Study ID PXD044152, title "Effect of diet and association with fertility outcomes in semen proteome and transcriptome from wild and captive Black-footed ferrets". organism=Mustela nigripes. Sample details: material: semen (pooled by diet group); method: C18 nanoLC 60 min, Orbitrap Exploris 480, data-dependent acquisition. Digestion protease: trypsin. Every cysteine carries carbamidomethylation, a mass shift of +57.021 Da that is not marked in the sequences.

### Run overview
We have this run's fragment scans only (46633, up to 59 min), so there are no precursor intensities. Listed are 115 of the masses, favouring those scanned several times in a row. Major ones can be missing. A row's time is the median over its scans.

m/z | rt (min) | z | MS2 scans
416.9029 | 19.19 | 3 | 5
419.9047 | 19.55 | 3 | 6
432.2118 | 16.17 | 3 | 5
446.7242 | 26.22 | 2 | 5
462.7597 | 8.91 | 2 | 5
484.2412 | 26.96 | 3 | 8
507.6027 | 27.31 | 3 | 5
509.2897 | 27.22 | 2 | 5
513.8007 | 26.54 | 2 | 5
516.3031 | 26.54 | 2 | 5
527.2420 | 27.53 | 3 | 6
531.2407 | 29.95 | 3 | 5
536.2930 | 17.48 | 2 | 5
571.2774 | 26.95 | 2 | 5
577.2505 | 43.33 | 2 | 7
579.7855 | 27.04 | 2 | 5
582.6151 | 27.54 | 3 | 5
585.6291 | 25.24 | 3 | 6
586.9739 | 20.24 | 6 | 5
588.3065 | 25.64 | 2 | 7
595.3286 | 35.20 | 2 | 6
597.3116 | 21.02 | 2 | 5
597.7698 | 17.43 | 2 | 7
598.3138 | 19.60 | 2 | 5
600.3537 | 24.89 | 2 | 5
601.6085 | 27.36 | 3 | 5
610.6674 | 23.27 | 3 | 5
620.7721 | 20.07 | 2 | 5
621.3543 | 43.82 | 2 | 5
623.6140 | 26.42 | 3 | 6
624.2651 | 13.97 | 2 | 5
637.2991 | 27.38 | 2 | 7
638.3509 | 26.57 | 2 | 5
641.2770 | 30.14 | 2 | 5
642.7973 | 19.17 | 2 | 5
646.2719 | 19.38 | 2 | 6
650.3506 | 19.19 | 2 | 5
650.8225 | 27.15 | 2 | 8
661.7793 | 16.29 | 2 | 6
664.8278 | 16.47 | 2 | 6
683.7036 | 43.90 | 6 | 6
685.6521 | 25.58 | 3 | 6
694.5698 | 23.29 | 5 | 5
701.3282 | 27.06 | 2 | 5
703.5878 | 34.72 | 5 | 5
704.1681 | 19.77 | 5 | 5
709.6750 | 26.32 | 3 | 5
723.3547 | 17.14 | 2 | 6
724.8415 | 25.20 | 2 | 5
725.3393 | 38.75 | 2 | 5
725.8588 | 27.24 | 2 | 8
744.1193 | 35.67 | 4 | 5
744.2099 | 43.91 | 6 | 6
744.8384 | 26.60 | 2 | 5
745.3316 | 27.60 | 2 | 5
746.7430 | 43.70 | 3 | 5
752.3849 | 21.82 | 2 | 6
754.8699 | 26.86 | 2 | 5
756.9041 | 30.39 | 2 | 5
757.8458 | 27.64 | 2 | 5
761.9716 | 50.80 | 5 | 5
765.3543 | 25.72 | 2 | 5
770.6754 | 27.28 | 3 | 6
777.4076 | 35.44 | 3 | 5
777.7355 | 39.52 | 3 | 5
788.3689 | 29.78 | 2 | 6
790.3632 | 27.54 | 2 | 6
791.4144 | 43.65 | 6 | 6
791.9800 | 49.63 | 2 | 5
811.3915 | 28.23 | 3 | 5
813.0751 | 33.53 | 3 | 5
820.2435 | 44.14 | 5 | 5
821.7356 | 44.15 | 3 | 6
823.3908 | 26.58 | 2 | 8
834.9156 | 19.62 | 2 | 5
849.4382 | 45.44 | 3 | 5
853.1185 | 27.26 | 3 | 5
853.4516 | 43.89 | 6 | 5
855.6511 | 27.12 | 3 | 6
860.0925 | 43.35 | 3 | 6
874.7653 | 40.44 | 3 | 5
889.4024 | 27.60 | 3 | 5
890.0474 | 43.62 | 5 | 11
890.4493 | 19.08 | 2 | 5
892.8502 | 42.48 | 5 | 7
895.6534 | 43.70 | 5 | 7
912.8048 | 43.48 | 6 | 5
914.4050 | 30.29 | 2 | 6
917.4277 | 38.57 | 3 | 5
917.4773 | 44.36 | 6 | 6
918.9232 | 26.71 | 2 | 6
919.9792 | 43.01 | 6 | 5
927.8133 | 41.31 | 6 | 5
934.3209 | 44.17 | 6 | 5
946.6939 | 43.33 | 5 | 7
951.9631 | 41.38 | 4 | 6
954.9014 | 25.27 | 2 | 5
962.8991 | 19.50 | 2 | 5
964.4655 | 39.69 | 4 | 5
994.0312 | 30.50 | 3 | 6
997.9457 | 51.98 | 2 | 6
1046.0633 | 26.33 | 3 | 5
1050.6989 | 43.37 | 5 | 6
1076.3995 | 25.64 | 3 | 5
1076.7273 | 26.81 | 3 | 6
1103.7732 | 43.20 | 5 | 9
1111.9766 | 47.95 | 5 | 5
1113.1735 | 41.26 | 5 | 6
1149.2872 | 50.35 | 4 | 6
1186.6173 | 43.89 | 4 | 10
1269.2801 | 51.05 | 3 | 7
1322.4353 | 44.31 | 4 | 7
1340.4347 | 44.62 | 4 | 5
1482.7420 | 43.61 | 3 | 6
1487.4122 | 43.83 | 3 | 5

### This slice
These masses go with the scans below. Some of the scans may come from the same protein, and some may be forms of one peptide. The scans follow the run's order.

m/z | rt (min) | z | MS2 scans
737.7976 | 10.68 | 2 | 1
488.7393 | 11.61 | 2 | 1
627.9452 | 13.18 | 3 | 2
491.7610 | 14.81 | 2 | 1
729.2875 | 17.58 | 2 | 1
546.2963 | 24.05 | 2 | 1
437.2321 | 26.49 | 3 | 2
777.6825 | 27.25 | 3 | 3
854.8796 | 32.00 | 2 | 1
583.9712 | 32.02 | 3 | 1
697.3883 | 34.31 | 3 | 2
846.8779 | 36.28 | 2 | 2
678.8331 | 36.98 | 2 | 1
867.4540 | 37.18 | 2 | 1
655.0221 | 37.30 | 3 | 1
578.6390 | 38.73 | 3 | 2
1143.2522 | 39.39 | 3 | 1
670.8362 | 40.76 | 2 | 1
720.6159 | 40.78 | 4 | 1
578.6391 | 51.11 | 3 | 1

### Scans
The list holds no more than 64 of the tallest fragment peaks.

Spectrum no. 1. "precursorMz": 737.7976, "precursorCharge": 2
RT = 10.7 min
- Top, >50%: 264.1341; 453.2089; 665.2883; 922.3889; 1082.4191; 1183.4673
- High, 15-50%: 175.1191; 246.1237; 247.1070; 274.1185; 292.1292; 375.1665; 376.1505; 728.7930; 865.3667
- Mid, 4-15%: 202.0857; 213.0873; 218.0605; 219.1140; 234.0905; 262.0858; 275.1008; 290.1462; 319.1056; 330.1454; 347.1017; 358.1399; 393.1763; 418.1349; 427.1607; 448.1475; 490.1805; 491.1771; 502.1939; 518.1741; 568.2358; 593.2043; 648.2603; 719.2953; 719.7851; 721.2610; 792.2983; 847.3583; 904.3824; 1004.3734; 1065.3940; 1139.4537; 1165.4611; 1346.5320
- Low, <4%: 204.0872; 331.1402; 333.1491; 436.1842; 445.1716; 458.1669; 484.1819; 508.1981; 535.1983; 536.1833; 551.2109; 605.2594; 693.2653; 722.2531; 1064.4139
Call: QYTCGEAPDYDR (confident, 99%)
From: Glutathione S-transferase (GSTM3, M3XX38, Mustela putorius)
Identified fragments: 175.1191 y(1), 290.1462 y(2), 453.2089 y(3), 568.2358 y(4), 665.2883 y(5), 865.3667 y(7), 922.3889 y(8), 1082.4191 y(9), 1183.4673 y(10), 1346.5320 y(11), 292.1292 b(2), 393.1763 b(3), 436.1842 y(3)-NH3, 551.2109 y(4)-NH3, 648.2603 y(5)-NH3, 719.2953 y(6)-NH3, 847.3583 y(7)-H2O, 904.3824 y(8)-H2O, 1064.4139 y(9)-H2O, 1065.3940 y(9)-NH3, 1165.4611 y(10)-H2O, 274.1185 b(2)-H2O, 275.1008 b(2)-NH3, 375.1665 b(3)-H2O, 376.1505 b(3)-NH3, 535.1983 b(4)-H2O, 536.1833 b(4)-NH3, 593.2043 b(5)-NH3, 721.2610 b(6)-H2O, 792.2983 b(7)-H2O, 1004.3734 b(9)-H2O, 264.1341 a(2), 728.7930 precursor-H2O^2, 213.0873 int(PD), 218.0605 int(CG), 234.0905 int(TC-CO), 262.0858 int(TC), 319.1056 int(TCG), 347.1017 int(CGE), 448.1475 int(TCGE), 491.1771 int(PDYD)

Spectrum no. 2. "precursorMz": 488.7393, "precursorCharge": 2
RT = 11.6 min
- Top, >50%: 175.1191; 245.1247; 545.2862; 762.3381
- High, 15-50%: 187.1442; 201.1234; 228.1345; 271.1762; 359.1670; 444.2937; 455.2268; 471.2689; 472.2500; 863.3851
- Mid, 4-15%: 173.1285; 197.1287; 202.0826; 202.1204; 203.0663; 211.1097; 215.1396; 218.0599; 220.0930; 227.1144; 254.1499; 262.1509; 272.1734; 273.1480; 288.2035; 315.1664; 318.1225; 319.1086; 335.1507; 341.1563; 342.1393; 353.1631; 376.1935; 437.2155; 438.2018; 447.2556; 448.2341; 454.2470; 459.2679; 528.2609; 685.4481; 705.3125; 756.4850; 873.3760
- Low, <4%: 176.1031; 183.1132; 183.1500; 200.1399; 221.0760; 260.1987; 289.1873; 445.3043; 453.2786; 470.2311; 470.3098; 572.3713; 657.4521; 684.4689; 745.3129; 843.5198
Call: LTGCPLCR (confident, 99%)
From: Glypican-2 isoform X1 (GPC2, A0A8U0TFR8, Mustela putorius)
Identified fragments: 175.1191 y(1), 335.1507 y(2), 448.2341 y(3), 545.2862 y(4), 273.1480 y(4)^2, 705.3125 y(5), 353.1631 y(5)^2, 762.3381 y(6), 863.3851 y(7), 215.1396 b(2), 318.1225 y(2)-NH3, 528.2609 y(4)-NH3, 745.3129 y(6)-NH3, 197.1287 b(2)-H2O, 254.1499 b(3)-H2O, 187.1442 a(2), 218.0599 int(GC), 319.1086 int(TGC)

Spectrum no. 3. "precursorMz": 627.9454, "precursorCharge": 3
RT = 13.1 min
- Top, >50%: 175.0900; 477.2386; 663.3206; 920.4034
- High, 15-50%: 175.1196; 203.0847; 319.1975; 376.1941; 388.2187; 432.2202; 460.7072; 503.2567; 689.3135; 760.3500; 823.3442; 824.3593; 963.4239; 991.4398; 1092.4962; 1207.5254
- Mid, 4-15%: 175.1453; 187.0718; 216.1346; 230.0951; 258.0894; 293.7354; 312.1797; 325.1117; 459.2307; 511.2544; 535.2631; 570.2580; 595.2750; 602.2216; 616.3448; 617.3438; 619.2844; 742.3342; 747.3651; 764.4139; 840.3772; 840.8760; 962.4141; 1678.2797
Call: MAADASKDTAPCWTGSGR (confident, 99%)
From: Glypican-2 isoform X1 (GPC2, A0A8U0TFR8, Mustela putorius)
Identified fragments: 175.1196 y(1), 376.1941 y(4), 477.2386 y(5), 663.3206 y(6), 823.3442 y(7), 920.4034 y(8), 460.7072 y(8)^2, 991.4398 y(9), 1092.4962 y(10), 1207.5254 y(11), 840.3772 y(16)^2, 203.0847 b(2), 962.4141 b(10), 459.2307 y(5)-H2O, 175.0900 a(2), 187.0718 int(AD), 216.1346 int(SK), 230.0951 int(PC-CO), 258.0894 int(PC), 840.8760 y(16)^2 13C, 963.4239 b(10) 13C

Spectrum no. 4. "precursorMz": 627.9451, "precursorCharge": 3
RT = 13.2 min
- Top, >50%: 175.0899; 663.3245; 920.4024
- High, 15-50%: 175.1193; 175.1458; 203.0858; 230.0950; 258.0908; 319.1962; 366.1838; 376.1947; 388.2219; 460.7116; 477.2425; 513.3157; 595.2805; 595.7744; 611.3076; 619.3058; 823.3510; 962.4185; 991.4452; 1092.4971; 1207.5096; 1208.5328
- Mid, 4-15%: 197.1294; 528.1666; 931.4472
The same precursor as scan 3 and at about the same time. Recurring here: that scan's y(5), y(6), y(7), y(8), y(8)^2, y(9), y(10) and y(11).
Call: MAADASKDTAPCWTGSGR (confident, 99%)
From: Glypican-2 isoform X1 (GPC2, A0A8U0TFR8, Mustela putorius)
Identified fragments: 175.1193 y(1), 376.1947 y(4), 477.2425 y(5), 663.3245 y(6), 823.3510 y(7), 920.4024 y(8), 460.7116 y(8)^2, 991.4452 y(9), 1092.4971 y(10), 1207.5096 y(11), 203.0858 b(2), 962.4185 b(10), 175.0899 a(2), 230.0950 int(PC-CO), 258.0908 int(PC)

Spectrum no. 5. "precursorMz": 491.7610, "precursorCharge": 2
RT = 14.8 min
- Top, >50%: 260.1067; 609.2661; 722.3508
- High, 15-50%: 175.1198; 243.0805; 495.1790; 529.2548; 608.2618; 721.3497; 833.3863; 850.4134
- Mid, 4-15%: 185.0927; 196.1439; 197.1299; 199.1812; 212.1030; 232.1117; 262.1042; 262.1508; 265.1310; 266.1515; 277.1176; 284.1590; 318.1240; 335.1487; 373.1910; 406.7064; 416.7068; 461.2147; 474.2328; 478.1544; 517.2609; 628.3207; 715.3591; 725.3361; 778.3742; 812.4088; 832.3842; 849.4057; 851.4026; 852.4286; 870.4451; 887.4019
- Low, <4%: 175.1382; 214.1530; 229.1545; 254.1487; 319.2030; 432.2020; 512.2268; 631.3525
Call: GIPSVPPCR (confident, 99%)
From: Glypican-2 isoform X1 (GPC2, A0A8U0TFR8, Mustela putorius)
Identified fragments: 175.1198 y(1), 335.1487 y(2), 432.2020 y(3), 529.2548 y(4), 265.1310 y(4)^2, 628.3207 y(5), 715.3591 y(6), 812.4088 y(7), 406.7064 y(7)^2, 318.1240 y(2)-NH3, 512.2268 y(4)-NH3
Further peaks fit a co-eluting peptide: MQIICCR/2 at m/z 490.73, with 260.1067 b(2), 373.1910 b(3), 495.1790 y(3), 608.2618 y(4), 721.3497 y(5), 849.4057 y(6)

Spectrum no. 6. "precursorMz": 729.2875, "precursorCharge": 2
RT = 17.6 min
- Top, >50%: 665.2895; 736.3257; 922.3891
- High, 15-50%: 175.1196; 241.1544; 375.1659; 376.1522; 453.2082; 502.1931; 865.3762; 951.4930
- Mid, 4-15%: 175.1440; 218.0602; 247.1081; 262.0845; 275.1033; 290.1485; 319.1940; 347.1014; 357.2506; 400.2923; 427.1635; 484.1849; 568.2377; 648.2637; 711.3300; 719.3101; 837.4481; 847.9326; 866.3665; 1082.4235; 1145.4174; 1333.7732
Against scan 1, the neutral mass is about 17.02 Da lighter. Shared peaks include that scan's y(1), y(2), y(3), y(4), y(5), y(7), y(8) and y(9). Moved by the same mass: that scan's b(2) to 275.1033, b(3) to 376.1522.
Call: (pyro)-QYTCGEAPDYDR (confident, 99%)
From: Glutathione S-transferase (GSTM3, M3XX38, Mustela putorius)
Identified fragments: 175.1196 y(1), 290.1485 y(2), 453.2082 y(3), 568.2377 y(4), 665.2895 y(5), 736.3257 y(6), 865.3762 y(7), 922.3891 y(8), 1082.4235 y(9), 275.1033 b(2), 376.1522 b(3), 648.2637 y(5)-NH3, 719.3101 y(6)-NH3, 247.1081 a(2), 218.0602 int(CG), 262.0845 int(TC), 347.1014 int(CGE)

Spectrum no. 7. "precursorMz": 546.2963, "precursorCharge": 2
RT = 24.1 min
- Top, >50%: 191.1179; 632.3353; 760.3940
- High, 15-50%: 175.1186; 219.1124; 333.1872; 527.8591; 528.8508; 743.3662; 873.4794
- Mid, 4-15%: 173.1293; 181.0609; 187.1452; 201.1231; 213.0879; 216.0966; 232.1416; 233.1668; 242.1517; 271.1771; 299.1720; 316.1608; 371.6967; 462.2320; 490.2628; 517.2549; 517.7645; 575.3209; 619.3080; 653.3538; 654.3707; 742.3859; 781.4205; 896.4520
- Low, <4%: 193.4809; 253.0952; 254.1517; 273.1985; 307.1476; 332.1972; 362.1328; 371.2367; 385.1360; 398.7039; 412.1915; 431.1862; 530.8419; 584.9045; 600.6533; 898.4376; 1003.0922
Call: AFIQGLETGR (confident, 99%)
From: Glypican-2 isoform X1 (GPC2, A0A8U0TFR8, Mustela putorius)
Identified fragments: 175.1186 y(1), 232.1416 y(2), 333.1872 y(3), 462.2320 y(4), 575.3209 y(5), 632.3353 y(6), 760.3940 y(7), 873.4794 y(8), 219.1124 b(2), 332.1972 b(3), 316.1608 y(3)-NH3, 743.3662 y(7)-NH3, 371.6967 y(7)-H2O^2, 742.3859 b(7)-NH3, 191.1179 a(2), 242.1517 int(IQ), 299.1720 int(IQG)

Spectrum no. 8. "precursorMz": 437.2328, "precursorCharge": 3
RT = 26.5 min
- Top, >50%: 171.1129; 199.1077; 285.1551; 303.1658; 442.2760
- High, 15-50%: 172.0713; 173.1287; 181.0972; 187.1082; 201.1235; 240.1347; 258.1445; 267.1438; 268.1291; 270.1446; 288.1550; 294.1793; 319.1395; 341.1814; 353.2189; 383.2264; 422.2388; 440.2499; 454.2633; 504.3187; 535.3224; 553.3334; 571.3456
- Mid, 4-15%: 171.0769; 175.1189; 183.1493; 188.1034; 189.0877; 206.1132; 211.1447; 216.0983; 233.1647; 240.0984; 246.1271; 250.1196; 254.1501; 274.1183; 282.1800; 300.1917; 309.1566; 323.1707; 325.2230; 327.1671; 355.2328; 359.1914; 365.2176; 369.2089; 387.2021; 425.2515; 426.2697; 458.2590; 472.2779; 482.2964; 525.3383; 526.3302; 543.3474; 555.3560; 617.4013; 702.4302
Call: unknown

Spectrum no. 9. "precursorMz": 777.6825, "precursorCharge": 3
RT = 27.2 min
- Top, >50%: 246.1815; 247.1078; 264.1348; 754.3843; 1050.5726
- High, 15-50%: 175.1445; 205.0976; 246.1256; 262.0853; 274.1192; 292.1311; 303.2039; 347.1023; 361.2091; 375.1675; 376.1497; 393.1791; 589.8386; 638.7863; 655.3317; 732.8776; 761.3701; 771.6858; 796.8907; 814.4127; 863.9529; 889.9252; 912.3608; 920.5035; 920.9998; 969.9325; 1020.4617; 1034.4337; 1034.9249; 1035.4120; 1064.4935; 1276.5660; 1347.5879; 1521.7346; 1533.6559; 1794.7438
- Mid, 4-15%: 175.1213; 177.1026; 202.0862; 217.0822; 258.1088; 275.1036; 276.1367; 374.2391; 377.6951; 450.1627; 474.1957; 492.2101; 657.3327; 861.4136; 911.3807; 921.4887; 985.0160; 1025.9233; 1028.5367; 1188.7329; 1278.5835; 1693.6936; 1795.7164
Relative to scan 1, the neutral mass is about 856.45 Da heavier. Shared peaks include that scan's b(2) and b(3). Moved by the same mass: that scan's y(5) to 1521.7346 (y(12) here).
Call: QYTCGEAPDYDRSQWLDVK (confident, 99%)
From: Glutathione S-transferase (GSTM3, M3XX38, Mustela putorius)
Identified fragments: 246.1815 y(2), 361.2091 y(3), 655.3317 y(10)^2, 1521.7346 y(12), 761.3701 y(12)^2, 796.8907 y(13)^2, 861.4136 y(14)^2, 889.9252 y(15)^2, 969.9325 y(16)^2, 1020.4617 y(17)^2, 292.1311 b(2), 393.1791 b(3), 274.1192 b(2)-H2O, 275.1036 b(2)-NH3, 375.1675 b(3)-H2O, 376.1497 b(3)-NH3, 1034.4337 b(17)-H2O^2, 1034.9249 b(17)-NH3^2, 264.1348 a(2), 771.6858 precursor-H2O^3, 258.1088 int(GEA), 347.1023 int(CGE)

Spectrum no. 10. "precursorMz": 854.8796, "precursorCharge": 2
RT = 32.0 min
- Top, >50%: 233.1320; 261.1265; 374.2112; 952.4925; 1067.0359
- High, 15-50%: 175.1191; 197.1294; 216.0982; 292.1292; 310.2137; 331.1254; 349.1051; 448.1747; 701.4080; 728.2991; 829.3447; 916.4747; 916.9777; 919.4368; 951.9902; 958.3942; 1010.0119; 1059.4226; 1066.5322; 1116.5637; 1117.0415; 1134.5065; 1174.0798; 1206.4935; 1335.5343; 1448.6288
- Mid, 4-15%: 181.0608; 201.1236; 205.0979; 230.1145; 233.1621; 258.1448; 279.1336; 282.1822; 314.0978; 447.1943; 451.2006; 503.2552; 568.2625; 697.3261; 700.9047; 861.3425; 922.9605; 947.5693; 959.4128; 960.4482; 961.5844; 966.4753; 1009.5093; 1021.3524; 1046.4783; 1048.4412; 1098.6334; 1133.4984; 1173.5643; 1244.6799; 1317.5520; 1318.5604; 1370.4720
Call: M(ox)LLEFTETCYEEK (confident, 99%)
From: Glutathione S-transferase (GSTM3, M3XX38, Mustela putorius)
Identified fragments: 568.2625 y(4), 728.2991 y(5), 829.3447 y(6), 958.3942 y(7), 1059.4226 y(8), 1206.4935 y(9), 1335.5343 y(10), 1448.6288 y(11), 261.1265 b(2), 374.2112 b(3), 503.2552 b(4), 258.1448 y(2)-H2O, 1317.5520 y(10)-H2O, 197.1294 b(2)-CH4SO, 310.2137 b(3)-CH4SO, 233.1320 a(2), 1318.5604 y(10)-H2O 13C

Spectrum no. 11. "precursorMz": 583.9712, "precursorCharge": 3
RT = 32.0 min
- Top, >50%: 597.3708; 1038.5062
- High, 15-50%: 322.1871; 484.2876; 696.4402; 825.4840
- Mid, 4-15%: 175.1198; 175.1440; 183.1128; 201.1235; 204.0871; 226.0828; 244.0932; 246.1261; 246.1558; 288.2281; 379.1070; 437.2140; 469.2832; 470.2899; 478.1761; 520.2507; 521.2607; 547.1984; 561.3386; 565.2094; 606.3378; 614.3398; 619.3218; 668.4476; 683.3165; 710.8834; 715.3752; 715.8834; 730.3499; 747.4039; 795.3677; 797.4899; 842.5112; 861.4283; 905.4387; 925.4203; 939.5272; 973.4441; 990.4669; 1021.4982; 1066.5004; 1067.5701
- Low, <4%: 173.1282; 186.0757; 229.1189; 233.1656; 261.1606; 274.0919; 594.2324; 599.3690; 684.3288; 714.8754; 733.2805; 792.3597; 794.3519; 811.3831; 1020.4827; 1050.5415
Call: IRVDIVENQVM(ox)DFR (confident, 99%)
From: Glutathione S-transferase (GSTM3, M3XX38, Mustela putorius)
Identified fragments: 175.1198 y(1), 322.1871 y(2), 437.2140 y(3), 683.3165 y(5), 811.3831 y(6), 925.4203 y(7), 484.2876 b(4), 597.3708 b(5), 696.4402 b(6), 825.4840 b(7), 939.5272 b(8), 520.2507 y(4)-CH4SO, 619.3218 y(5)-CH4SO, 794.3519 y(6)-NH3, 990.4669 y(8)-CH4SO, 668.4476 a(6), 797.4899 a(7)

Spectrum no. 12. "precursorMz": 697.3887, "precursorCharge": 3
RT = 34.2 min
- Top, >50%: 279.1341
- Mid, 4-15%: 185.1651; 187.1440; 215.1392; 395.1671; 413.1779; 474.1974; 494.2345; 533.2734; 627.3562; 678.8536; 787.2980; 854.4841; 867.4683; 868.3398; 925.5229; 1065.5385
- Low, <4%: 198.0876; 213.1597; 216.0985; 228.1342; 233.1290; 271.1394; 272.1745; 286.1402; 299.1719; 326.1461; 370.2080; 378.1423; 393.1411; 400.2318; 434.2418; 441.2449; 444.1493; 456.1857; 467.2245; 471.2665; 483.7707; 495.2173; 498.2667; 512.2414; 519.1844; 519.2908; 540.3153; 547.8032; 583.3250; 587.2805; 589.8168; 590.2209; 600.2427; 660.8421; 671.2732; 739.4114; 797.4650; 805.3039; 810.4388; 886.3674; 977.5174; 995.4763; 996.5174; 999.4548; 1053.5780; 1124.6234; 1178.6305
Call: VAGAAAVAGAAGVAGAAGVAGVAGAPR (confident, 99%)
From: Glypican-2 isoform X1 (GPC2, A0A8U0TFR8, Mustela putorius)
Identified fragments: 272.1745 y(2), 400.2318 y(4), 471.2665 y(5), 627.3562 y(7), 797.4650 y(9), 854.4841 y(10), 925.5229 y(11), 1053.5780 y(13), 1124.6234 y(14), 228.1342 b(3), 299.1719 b(4), 370.2080 b(5), 441.2449 b(6), 540.3153 b(7), 739.4114 b(10), 810.4388 b(11), 867.4683 b(12), 271.1394 int(AGAA)

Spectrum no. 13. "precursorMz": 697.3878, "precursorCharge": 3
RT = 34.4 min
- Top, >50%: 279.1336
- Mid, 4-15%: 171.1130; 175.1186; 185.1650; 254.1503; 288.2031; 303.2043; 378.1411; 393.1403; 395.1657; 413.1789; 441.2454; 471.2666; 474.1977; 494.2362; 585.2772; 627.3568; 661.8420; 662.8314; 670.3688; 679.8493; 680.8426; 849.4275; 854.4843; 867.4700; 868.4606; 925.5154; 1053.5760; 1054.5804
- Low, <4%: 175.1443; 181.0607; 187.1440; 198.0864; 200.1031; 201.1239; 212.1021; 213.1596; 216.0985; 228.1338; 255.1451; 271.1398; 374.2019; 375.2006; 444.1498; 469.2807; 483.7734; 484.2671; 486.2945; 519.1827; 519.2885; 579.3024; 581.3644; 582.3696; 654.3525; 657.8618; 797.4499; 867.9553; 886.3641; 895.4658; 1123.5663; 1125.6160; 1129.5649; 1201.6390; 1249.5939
The same precursor as scan 12 and at about the same time. Shared peaks include scan 12's b(3), b(6), b(12), y(5), y(7), y(10), y(11) and y(13).
Call: VAGAAAVAGAAGVAGAAGVAGVAGAPR (probable, 90%)
From: Glypican-2 isoform X1 (GPC2, A0A8U0TFR8, Mustela putorius)
Identified fragments: 175.1186 y(1), 471.2666 y(5), 627.3568 y(7), 854.4843 y(10), 925.5154 y(11), 1053.5760 y(13), 171.1130 b(2), 228.1338 b(3), 441.2454 b(6), 867.4700 b(12), 255.1451 y(2)-NH3, 1054.5804 y(13) 13C

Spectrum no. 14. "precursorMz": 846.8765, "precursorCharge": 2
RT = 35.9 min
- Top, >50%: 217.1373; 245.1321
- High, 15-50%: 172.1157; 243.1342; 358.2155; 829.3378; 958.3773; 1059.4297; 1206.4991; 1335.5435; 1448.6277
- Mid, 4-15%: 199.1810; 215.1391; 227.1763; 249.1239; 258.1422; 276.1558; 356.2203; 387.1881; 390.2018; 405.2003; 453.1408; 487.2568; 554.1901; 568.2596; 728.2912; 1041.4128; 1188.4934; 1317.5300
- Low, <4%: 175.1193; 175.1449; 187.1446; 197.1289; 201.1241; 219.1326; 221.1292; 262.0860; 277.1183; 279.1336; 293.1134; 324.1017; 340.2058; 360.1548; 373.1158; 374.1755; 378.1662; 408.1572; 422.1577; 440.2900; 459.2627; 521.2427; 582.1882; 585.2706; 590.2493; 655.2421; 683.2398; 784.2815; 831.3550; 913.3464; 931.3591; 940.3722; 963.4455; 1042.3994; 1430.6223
Compared with scan 10, this peptide measures about 16.01 Da lighter. Shared peaks include scan 10's y(4), y(5), y(6), y(7), y(8), y(9), y(10) and y(11). Shifted by that mass: that scan's b(4) to 487.2568.
Call: MLLEFTETCYEEK (confident, 99%)
From: Glutathione S-transferase (GSTM3, M3XX38, Mustela putorius)
Identified fragments: 276.1558 y(2), 405.2003 y(3), 568.2596 y(4), 728.2912 y(5), 829.3378 y(6), 958.3773 y(7), 1059.4297 y(8), 1206.4991 y(9), 1335.5435 y(10), 1448.6277 y(11), 245.1321 b(2), 358.2155 b(3), 487.2568 b(4), 258.1422 y(2)-H2O, 387.1881 y(3)-H2O, 940.3722 y(7)-H2O, 1041.4128 y(8)-H2O, 1042.3994 y(8)-NH3, 1188.4934 y(9)-H2O, 1317.5300 y(10)-H2O, 1430.6223 y(11)-H2O, 340.2058 b(3)-H2O, 217.1373 a(2), 459.2627 a(4), 199.1810 int(LL-CO), 215.1391 int(LE-CO), 221.1292 int(FT-CO), 227.1763 int(LL), 243.1342 int(LE), 249.1239 int(FT), 262.0860 int(TC), 277.1183 int(EF), 293.1134 int(YE), 324.1017 int(CY), 356.2203 int(LLE), 360.1548 int(EFT-H2O), 378.1662 int(EFT), 390.2018 int(LEF), 422.1577 int(YEE), 453.1408 int(CYE), 554.1901 int(ETCY), 582.1882 int(CYEE)

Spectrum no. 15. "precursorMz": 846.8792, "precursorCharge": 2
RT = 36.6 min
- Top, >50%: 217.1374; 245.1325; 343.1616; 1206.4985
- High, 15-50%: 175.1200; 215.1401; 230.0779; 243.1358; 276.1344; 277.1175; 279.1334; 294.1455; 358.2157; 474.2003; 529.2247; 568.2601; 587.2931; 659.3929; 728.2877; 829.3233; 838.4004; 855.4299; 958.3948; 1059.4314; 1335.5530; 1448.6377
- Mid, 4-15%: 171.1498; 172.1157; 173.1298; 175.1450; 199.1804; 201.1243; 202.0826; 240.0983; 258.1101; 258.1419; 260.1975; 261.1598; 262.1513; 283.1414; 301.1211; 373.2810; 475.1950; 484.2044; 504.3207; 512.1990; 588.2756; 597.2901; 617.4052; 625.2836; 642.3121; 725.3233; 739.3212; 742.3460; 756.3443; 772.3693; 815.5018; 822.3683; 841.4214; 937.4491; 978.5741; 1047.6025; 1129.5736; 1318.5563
The same precursor as scan 14. Recurring here: scan 14's y(4), y(5), y(6), y(7), y(8), y(9), y(10) and y(11).
Call: MLLEFTETCYEEK (confident, 99%)
From: Glutathione S-transferase (GSTM3, M3XX38, Mustela putorius)
Identified fragments: 568.2601 y(4), 728.2877 y(5), 829.3233 y(6), 958.3948 y(7), 1059.4314 y(8), 1206.4985 y(9), 1335.5530 y(10), 1448.6377 y(11), 245.1325 b(2), 358.2157 b(3), 258.1419 y(2)-H2O, 217.1374 a(2)

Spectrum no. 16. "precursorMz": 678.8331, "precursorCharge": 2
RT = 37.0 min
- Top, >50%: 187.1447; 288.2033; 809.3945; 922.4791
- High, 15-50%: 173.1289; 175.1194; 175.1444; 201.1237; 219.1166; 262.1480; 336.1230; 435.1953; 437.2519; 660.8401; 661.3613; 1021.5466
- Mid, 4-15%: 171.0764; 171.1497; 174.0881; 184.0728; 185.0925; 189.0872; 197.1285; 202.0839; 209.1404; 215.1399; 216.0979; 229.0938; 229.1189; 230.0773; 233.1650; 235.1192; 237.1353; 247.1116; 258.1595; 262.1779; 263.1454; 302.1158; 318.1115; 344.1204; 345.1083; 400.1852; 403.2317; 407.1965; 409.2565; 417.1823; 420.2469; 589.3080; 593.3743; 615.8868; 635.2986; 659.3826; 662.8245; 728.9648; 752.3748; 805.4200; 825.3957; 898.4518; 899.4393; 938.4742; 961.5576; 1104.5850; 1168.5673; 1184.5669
Call: STM(ox)VLGYWDIR (confident, 99%)
From: Glutathione S-transferase (GSTM3, M3XX38, Mustela putorius)
Identified fragments: 175.1194 y(1), 288.2033 y(2), 403.2317 y(3), 589.3080 y(4), 752.3748 y(5), 809.3945 y(6), 922.4791 y(7), 1021.5466 y(8), 189.0872 b(2), 336.1230 b(3), 435.1953 b(4), 1104.5850 y(9)-CH4SO, 171.0764 b(2)-H2O, 318.1115 b(3)-H2O, 417.1823 b(4)-H2O, 407.1965 a(4), 201.1237 int(DI-CO), 219.1166 int(M(ox)V-CO), 229.1189 int(DI), 247.1116 int(M(ox)V), 302.1158 int(WD)

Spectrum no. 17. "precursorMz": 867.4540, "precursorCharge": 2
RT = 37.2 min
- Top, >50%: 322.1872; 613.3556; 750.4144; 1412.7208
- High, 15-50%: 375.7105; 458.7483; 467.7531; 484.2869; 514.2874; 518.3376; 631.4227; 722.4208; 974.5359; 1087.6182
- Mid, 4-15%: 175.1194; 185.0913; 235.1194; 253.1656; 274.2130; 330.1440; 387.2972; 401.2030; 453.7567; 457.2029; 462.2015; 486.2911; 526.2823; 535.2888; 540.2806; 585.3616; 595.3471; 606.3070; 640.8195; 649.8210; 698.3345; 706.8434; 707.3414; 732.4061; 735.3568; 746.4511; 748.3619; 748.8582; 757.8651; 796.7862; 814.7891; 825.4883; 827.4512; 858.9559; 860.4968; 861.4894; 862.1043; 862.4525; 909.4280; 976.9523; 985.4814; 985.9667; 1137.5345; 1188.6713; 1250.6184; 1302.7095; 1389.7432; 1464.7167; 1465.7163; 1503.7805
Against scan 11, this peptide measures about 16.00 Da lighter. The peaks in common include that scan's b(4), b(7), y(1) and y(2). Moved by the same mass: scan 11's y(7) to 909.4280.
Call: IRVDIVENQVMDFR (probable, 90%)
From: Glutathione S-transferase (GSTM3, M3XX38, Mustela putorius)
Identified fragments: 175.1194 y(1), 322.1872 y(2), 909.4280 y(7), 1137.5345 y(9), 1250.6184 y(10), 1464.7167 y(12), 484.2869 b(4), 825.4883 b(7), 1412.7208 b(12), 253.1656 b(2)-NH3, 1465.7163 y(12) 13C

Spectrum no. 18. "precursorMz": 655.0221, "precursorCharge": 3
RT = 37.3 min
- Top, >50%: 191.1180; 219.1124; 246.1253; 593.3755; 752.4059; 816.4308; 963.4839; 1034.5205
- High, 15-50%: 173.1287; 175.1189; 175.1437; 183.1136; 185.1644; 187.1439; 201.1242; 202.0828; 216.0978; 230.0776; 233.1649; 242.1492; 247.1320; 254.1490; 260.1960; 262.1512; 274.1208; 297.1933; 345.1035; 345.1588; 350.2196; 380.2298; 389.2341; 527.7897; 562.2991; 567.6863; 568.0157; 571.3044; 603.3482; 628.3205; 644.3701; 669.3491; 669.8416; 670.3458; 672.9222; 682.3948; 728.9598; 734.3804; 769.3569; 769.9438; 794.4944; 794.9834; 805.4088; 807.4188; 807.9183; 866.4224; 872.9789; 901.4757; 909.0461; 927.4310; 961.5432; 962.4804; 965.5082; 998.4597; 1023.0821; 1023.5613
Call: AFIQGLETGRDVVSETLK (possible, 60%); else other (possible, 40%)
From: Glypican-2 isoform X1 (GPC2, A0A8U0TFR8, Mustela putorius), if the peptide is right
Identified fragments: 260.1960 y(2), 752.4059 y(14)^2, 816.4308 y(15)^2, 872.9789 y(16)^2, 219.1124 b(2), 807.4188 y(15)-H2O^2, 807.9183 y(15)-NH3^2, 191.1180 a(2)
Further peaks fit a co-eluting peptide: CLAPMMSEVLR/2 at m/z 653.82, with 175.1189 y(1), 274.1208 b(2), 345.1588 b(3), 603.3482 y(5), 734.3804 y(6), 962.4804 y(8)

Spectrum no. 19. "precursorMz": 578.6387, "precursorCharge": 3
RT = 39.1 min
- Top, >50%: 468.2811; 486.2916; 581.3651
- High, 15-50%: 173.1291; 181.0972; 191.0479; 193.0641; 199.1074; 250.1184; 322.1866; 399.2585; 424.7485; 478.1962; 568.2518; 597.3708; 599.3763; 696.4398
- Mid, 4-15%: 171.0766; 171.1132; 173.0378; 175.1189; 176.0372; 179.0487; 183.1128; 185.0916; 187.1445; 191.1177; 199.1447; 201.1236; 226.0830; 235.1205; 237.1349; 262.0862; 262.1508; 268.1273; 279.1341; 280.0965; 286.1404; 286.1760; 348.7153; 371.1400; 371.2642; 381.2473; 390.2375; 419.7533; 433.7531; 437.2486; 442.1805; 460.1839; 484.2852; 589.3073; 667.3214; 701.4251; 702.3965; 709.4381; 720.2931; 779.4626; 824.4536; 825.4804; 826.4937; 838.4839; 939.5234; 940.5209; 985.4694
Same neutral mass as scan 17, in a different charge state, but 2 min later. Recurring here: scan 17's b(4), b(7), y(1) and y(2).
Call: IRVDIVENQVMDFR (confident, 99%)
From: Glutathione S-transferase (GSTM3, M3XX38, Mustela putorius)
Identified fragments: 175.1189 y(1), 322.1866 y(2), 568.2518 y(4), 667.3214 y(5), 484.2852 b(4), 597.3708 b(5), 696.4398 b(6), 825.4804 b(7), 939.5234 b(8), 940.5209 b(8) 13C

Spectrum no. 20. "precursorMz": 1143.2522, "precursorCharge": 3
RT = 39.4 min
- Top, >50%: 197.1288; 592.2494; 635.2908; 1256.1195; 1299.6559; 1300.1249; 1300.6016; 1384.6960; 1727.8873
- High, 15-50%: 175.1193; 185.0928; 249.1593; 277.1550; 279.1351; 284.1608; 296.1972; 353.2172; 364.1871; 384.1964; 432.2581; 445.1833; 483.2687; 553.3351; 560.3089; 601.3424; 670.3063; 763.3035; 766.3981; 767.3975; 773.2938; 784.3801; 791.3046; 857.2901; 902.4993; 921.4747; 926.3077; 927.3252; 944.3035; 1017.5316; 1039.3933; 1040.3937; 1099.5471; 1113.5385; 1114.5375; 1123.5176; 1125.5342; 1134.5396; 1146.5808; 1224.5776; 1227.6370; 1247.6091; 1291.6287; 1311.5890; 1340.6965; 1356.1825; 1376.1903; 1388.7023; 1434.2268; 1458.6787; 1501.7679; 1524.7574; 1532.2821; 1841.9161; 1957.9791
Call: YLSPVVGLSPSEQLDNPELNKEDTSINLQAR selected as M+1 (confident, 99%)
From: Glypican-2 isoform X1 (GPC2, A0A8U0TFR8, Mustela putorius)
Identified fragments: 175.1193 y(1), 601.3424 y(5), 902.4993 y(8), 1017.5316 y(9), 1146.5808 y(10), 1388.7023 y(12), 1727.8873 y(15), 1841.9161 y(16), 921.4747 y(16)^2, 1099.5471 y(19)^2, 1256.1195 y(22)^2, 1299.6559 y(23)^2, 1356.1825 y(24)^2, 1384.6960 y(25)^2, 1434.2268 y(26)^2, 1532.2821 y(28)^2, 277.1550 b(2), 364.1871 b(3), 560.3089 b(5), 1247.6091 y(22)-NH3^2, 1376.1903 y(25)-NH3^2, 249.1593 a(2), 185.0928 int(SP), 197.1288 int(PV), 284.1608 int(SPV), 296.1972 int(PVV), 353.2172 int(PVVG), 553.3351 int(PVVGLS), 670.3063 int(PSEQLD)

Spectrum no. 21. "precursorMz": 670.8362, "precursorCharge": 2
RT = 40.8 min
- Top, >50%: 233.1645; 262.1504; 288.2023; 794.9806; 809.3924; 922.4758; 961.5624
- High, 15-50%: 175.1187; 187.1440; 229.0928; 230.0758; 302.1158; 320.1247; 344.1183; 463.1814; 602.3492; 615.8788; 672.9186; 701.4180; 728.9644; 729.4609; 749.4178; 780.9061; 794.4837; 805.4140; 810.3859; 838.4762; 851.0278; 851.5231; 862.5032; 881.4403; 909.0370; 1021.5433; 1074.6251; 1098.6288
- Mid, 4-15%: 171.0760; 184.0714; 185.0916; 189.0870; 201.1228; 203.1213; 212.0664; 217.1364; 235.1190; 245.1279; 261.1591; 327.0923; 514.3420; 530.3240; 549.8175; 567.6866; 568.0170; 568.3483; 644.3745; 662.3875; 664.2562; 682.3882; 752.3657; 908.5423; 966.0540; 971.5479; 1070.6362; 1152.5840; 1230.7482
Relative to scan 16, this peptide measures about 15.99 Da lighter. The peaks in common include that scan's b(2), y(1), y(2), y(6), y(7) and y(8). Shifted by that mass: scan 16's b(3) to 320.1247.
Call: STMVLGYWDIR (confident, 99%)
From: Glutathione S-transferase (GSTM3, M3XX38, Mustela putorius)
Identified fragments: 175.1187 y(1), 288.2023 y(2), 809.3924 y(6), 922.4758 y(7), 1021.5433 y(8), 1152.5840 y(9), 189.0870 b(2), 320.1247 b(3), 752.3657 b(7), 171.0760 b(2)-H2O, 302.1158 b(3)-H2O

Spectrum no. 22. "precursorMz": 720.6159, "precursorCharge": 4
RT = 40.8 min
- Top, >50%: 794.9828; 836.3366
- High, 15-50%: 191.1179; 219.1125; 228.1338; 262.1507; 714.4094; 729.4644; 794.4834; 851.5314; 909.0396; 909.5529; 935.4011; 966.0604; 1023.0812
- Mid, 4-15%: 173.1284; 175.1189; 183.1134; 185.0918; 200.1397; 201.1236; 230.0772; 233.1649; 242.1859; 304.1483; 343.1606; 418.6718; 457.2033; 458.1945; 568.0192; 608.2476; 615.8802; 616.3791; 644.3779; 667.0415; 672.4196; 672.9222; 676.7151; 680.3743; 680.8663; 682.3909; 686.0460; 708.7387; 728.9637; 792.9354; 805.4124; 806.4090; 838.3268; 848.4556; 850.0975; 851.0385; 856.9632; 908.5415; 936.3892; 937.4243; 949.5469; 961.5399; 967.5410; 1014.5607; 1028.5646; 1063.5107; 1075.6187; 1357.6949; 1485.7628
Call: AFIQGLETGRDVVSETLKVPMSEGCR (probable, 90%)
From: Glypican-2 isoform X1 (GPC2, A0A8U0TFR8, Mustela putorius)
Identified fragments: 175.1189 y(1), 608.2476 y(5), 836.3366 y(7), 418.6718 y(7)^2, 935.4011 y(8), 1063.5107 y(9), 850.0975 y(23)^3, 219.1125 b(2), 191.1179 a(2)

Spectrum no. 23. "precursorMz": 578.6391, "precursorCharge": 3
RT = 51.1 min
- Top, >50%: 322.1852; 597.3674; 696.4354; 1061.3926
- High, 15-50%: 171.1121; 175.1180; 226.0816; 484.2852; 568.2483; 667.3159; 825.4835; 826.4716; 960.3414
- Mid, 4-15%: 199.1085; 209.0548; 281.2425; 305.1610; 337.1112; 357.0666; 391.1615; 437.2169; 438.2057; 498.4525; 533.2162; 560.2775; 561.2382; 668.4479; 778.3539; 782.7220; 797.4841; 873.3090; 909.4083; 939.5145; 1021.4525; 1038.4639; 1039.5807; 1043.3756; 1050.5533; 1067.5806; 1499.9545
The same precursor as scan 19, but 12 min later. Shared peaks include that scan's b(5), b(6), b(7), b(8), y(1), y(2), y(4) and y(5).
Call: IRVDIVENQVMDFR (confident, 99%)
From: Glutathione S-transferase (GSTM3, M3XX38, Mustela putorius)
Identified fragments: 175.1180 y(1), 322.1852 y(2), 437.2169 y(3), 568.2483 y(4), 667.3159 y(5), 909.4083 y(7), 1038.4639 y(8), 484.2852 b(4), 597.3674 b(5), 696.4354 b(6), 825.4835 b(7), 939.5145 b(8), 1067.5806 b(9), 305.1610 y(2)-NH3, 778.3539 y(6)-NH3, 1021.4525 y(8)-NH3, 1050.5533 b(9)-NH3, 797.4841 a(7), 1039.5807 a(9)

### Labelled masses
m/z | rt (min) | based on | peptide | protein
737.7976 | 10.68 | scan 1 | QYTCGEAPDYDR | GSTM3
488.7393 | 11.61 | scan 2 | LTGCPLCR | GPC2
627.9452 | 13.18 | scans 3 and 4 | MAADASKDTAPCWTGSGR | GPC2
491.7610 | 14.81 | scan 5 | GIPSVPPCR | GPC2
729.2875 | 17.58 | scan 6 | (pyro)-QYTCGEAPDYDR | GSTM3
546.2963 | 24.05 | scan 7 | AFIQGLETGR | GPC2
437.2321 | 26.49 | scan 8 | unassigned | -
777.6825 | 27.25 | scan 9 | QYTCGEAPDYDRSQWLDVK | GSTM3
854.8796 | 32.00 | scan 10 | M(ox)LLEFTETCYEEK | GSTM3
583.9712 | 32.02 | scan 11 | IRVDIVENQVM(ox)DFR | GSTM3
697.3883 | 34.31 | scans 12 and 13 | VAGAAAVAGAAGVAGAAGVAGVAGAPR | GPC2
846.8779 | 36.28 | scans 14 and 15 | MLLEFTETCYEEK | GSTM3
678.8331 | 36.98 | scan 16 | STM(ox)VLGYWDIR | GSTM3
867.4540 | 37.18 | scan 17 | IRVDIVENQVMDFR | GSTM3
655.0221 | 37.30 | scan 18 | AFIQGLETGRDVVSETLK (uncertain) | GPC2, if the peptide is right
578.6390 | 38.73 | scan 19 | IRVDIVENQVMDFR | GSTM3
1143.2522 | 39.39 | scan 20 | YLSPVVGLSPSEQLDNPELNKEDTSINLQAR selected as M+1 | GPC2
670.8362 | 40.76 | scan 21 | STMVLGYWDIR | GSTM3
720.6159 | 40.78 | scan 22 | AFIQGLETGRDVVSETLKVPMSEGCR | GPC2
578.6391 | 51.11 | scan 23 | IRVDIVENQVMDFR | GSTM3

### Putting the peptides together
- Scans 1, 6, 9, 10, 11, 14, 15, 16, 17, 19, 21 and 23: 5 peptides of Glutathione S-transferase (GSTM3, M3XX38, Mustela putorius). These scans cover residues 6-16, 24-55 and 100-113 of its 226 residues.
- Scans 2, 3, 4, 5, 7, 12, 13, 20 and 22: 7 peptides of Glypican-2 isoform X1 (GPC2, A0A8U0TFR8, Mustela putorius). These scans cover residues 226-251, 257-273, 381-407, 451-468 and 471-501 of its 611 residues. Scan 18 may belong here too.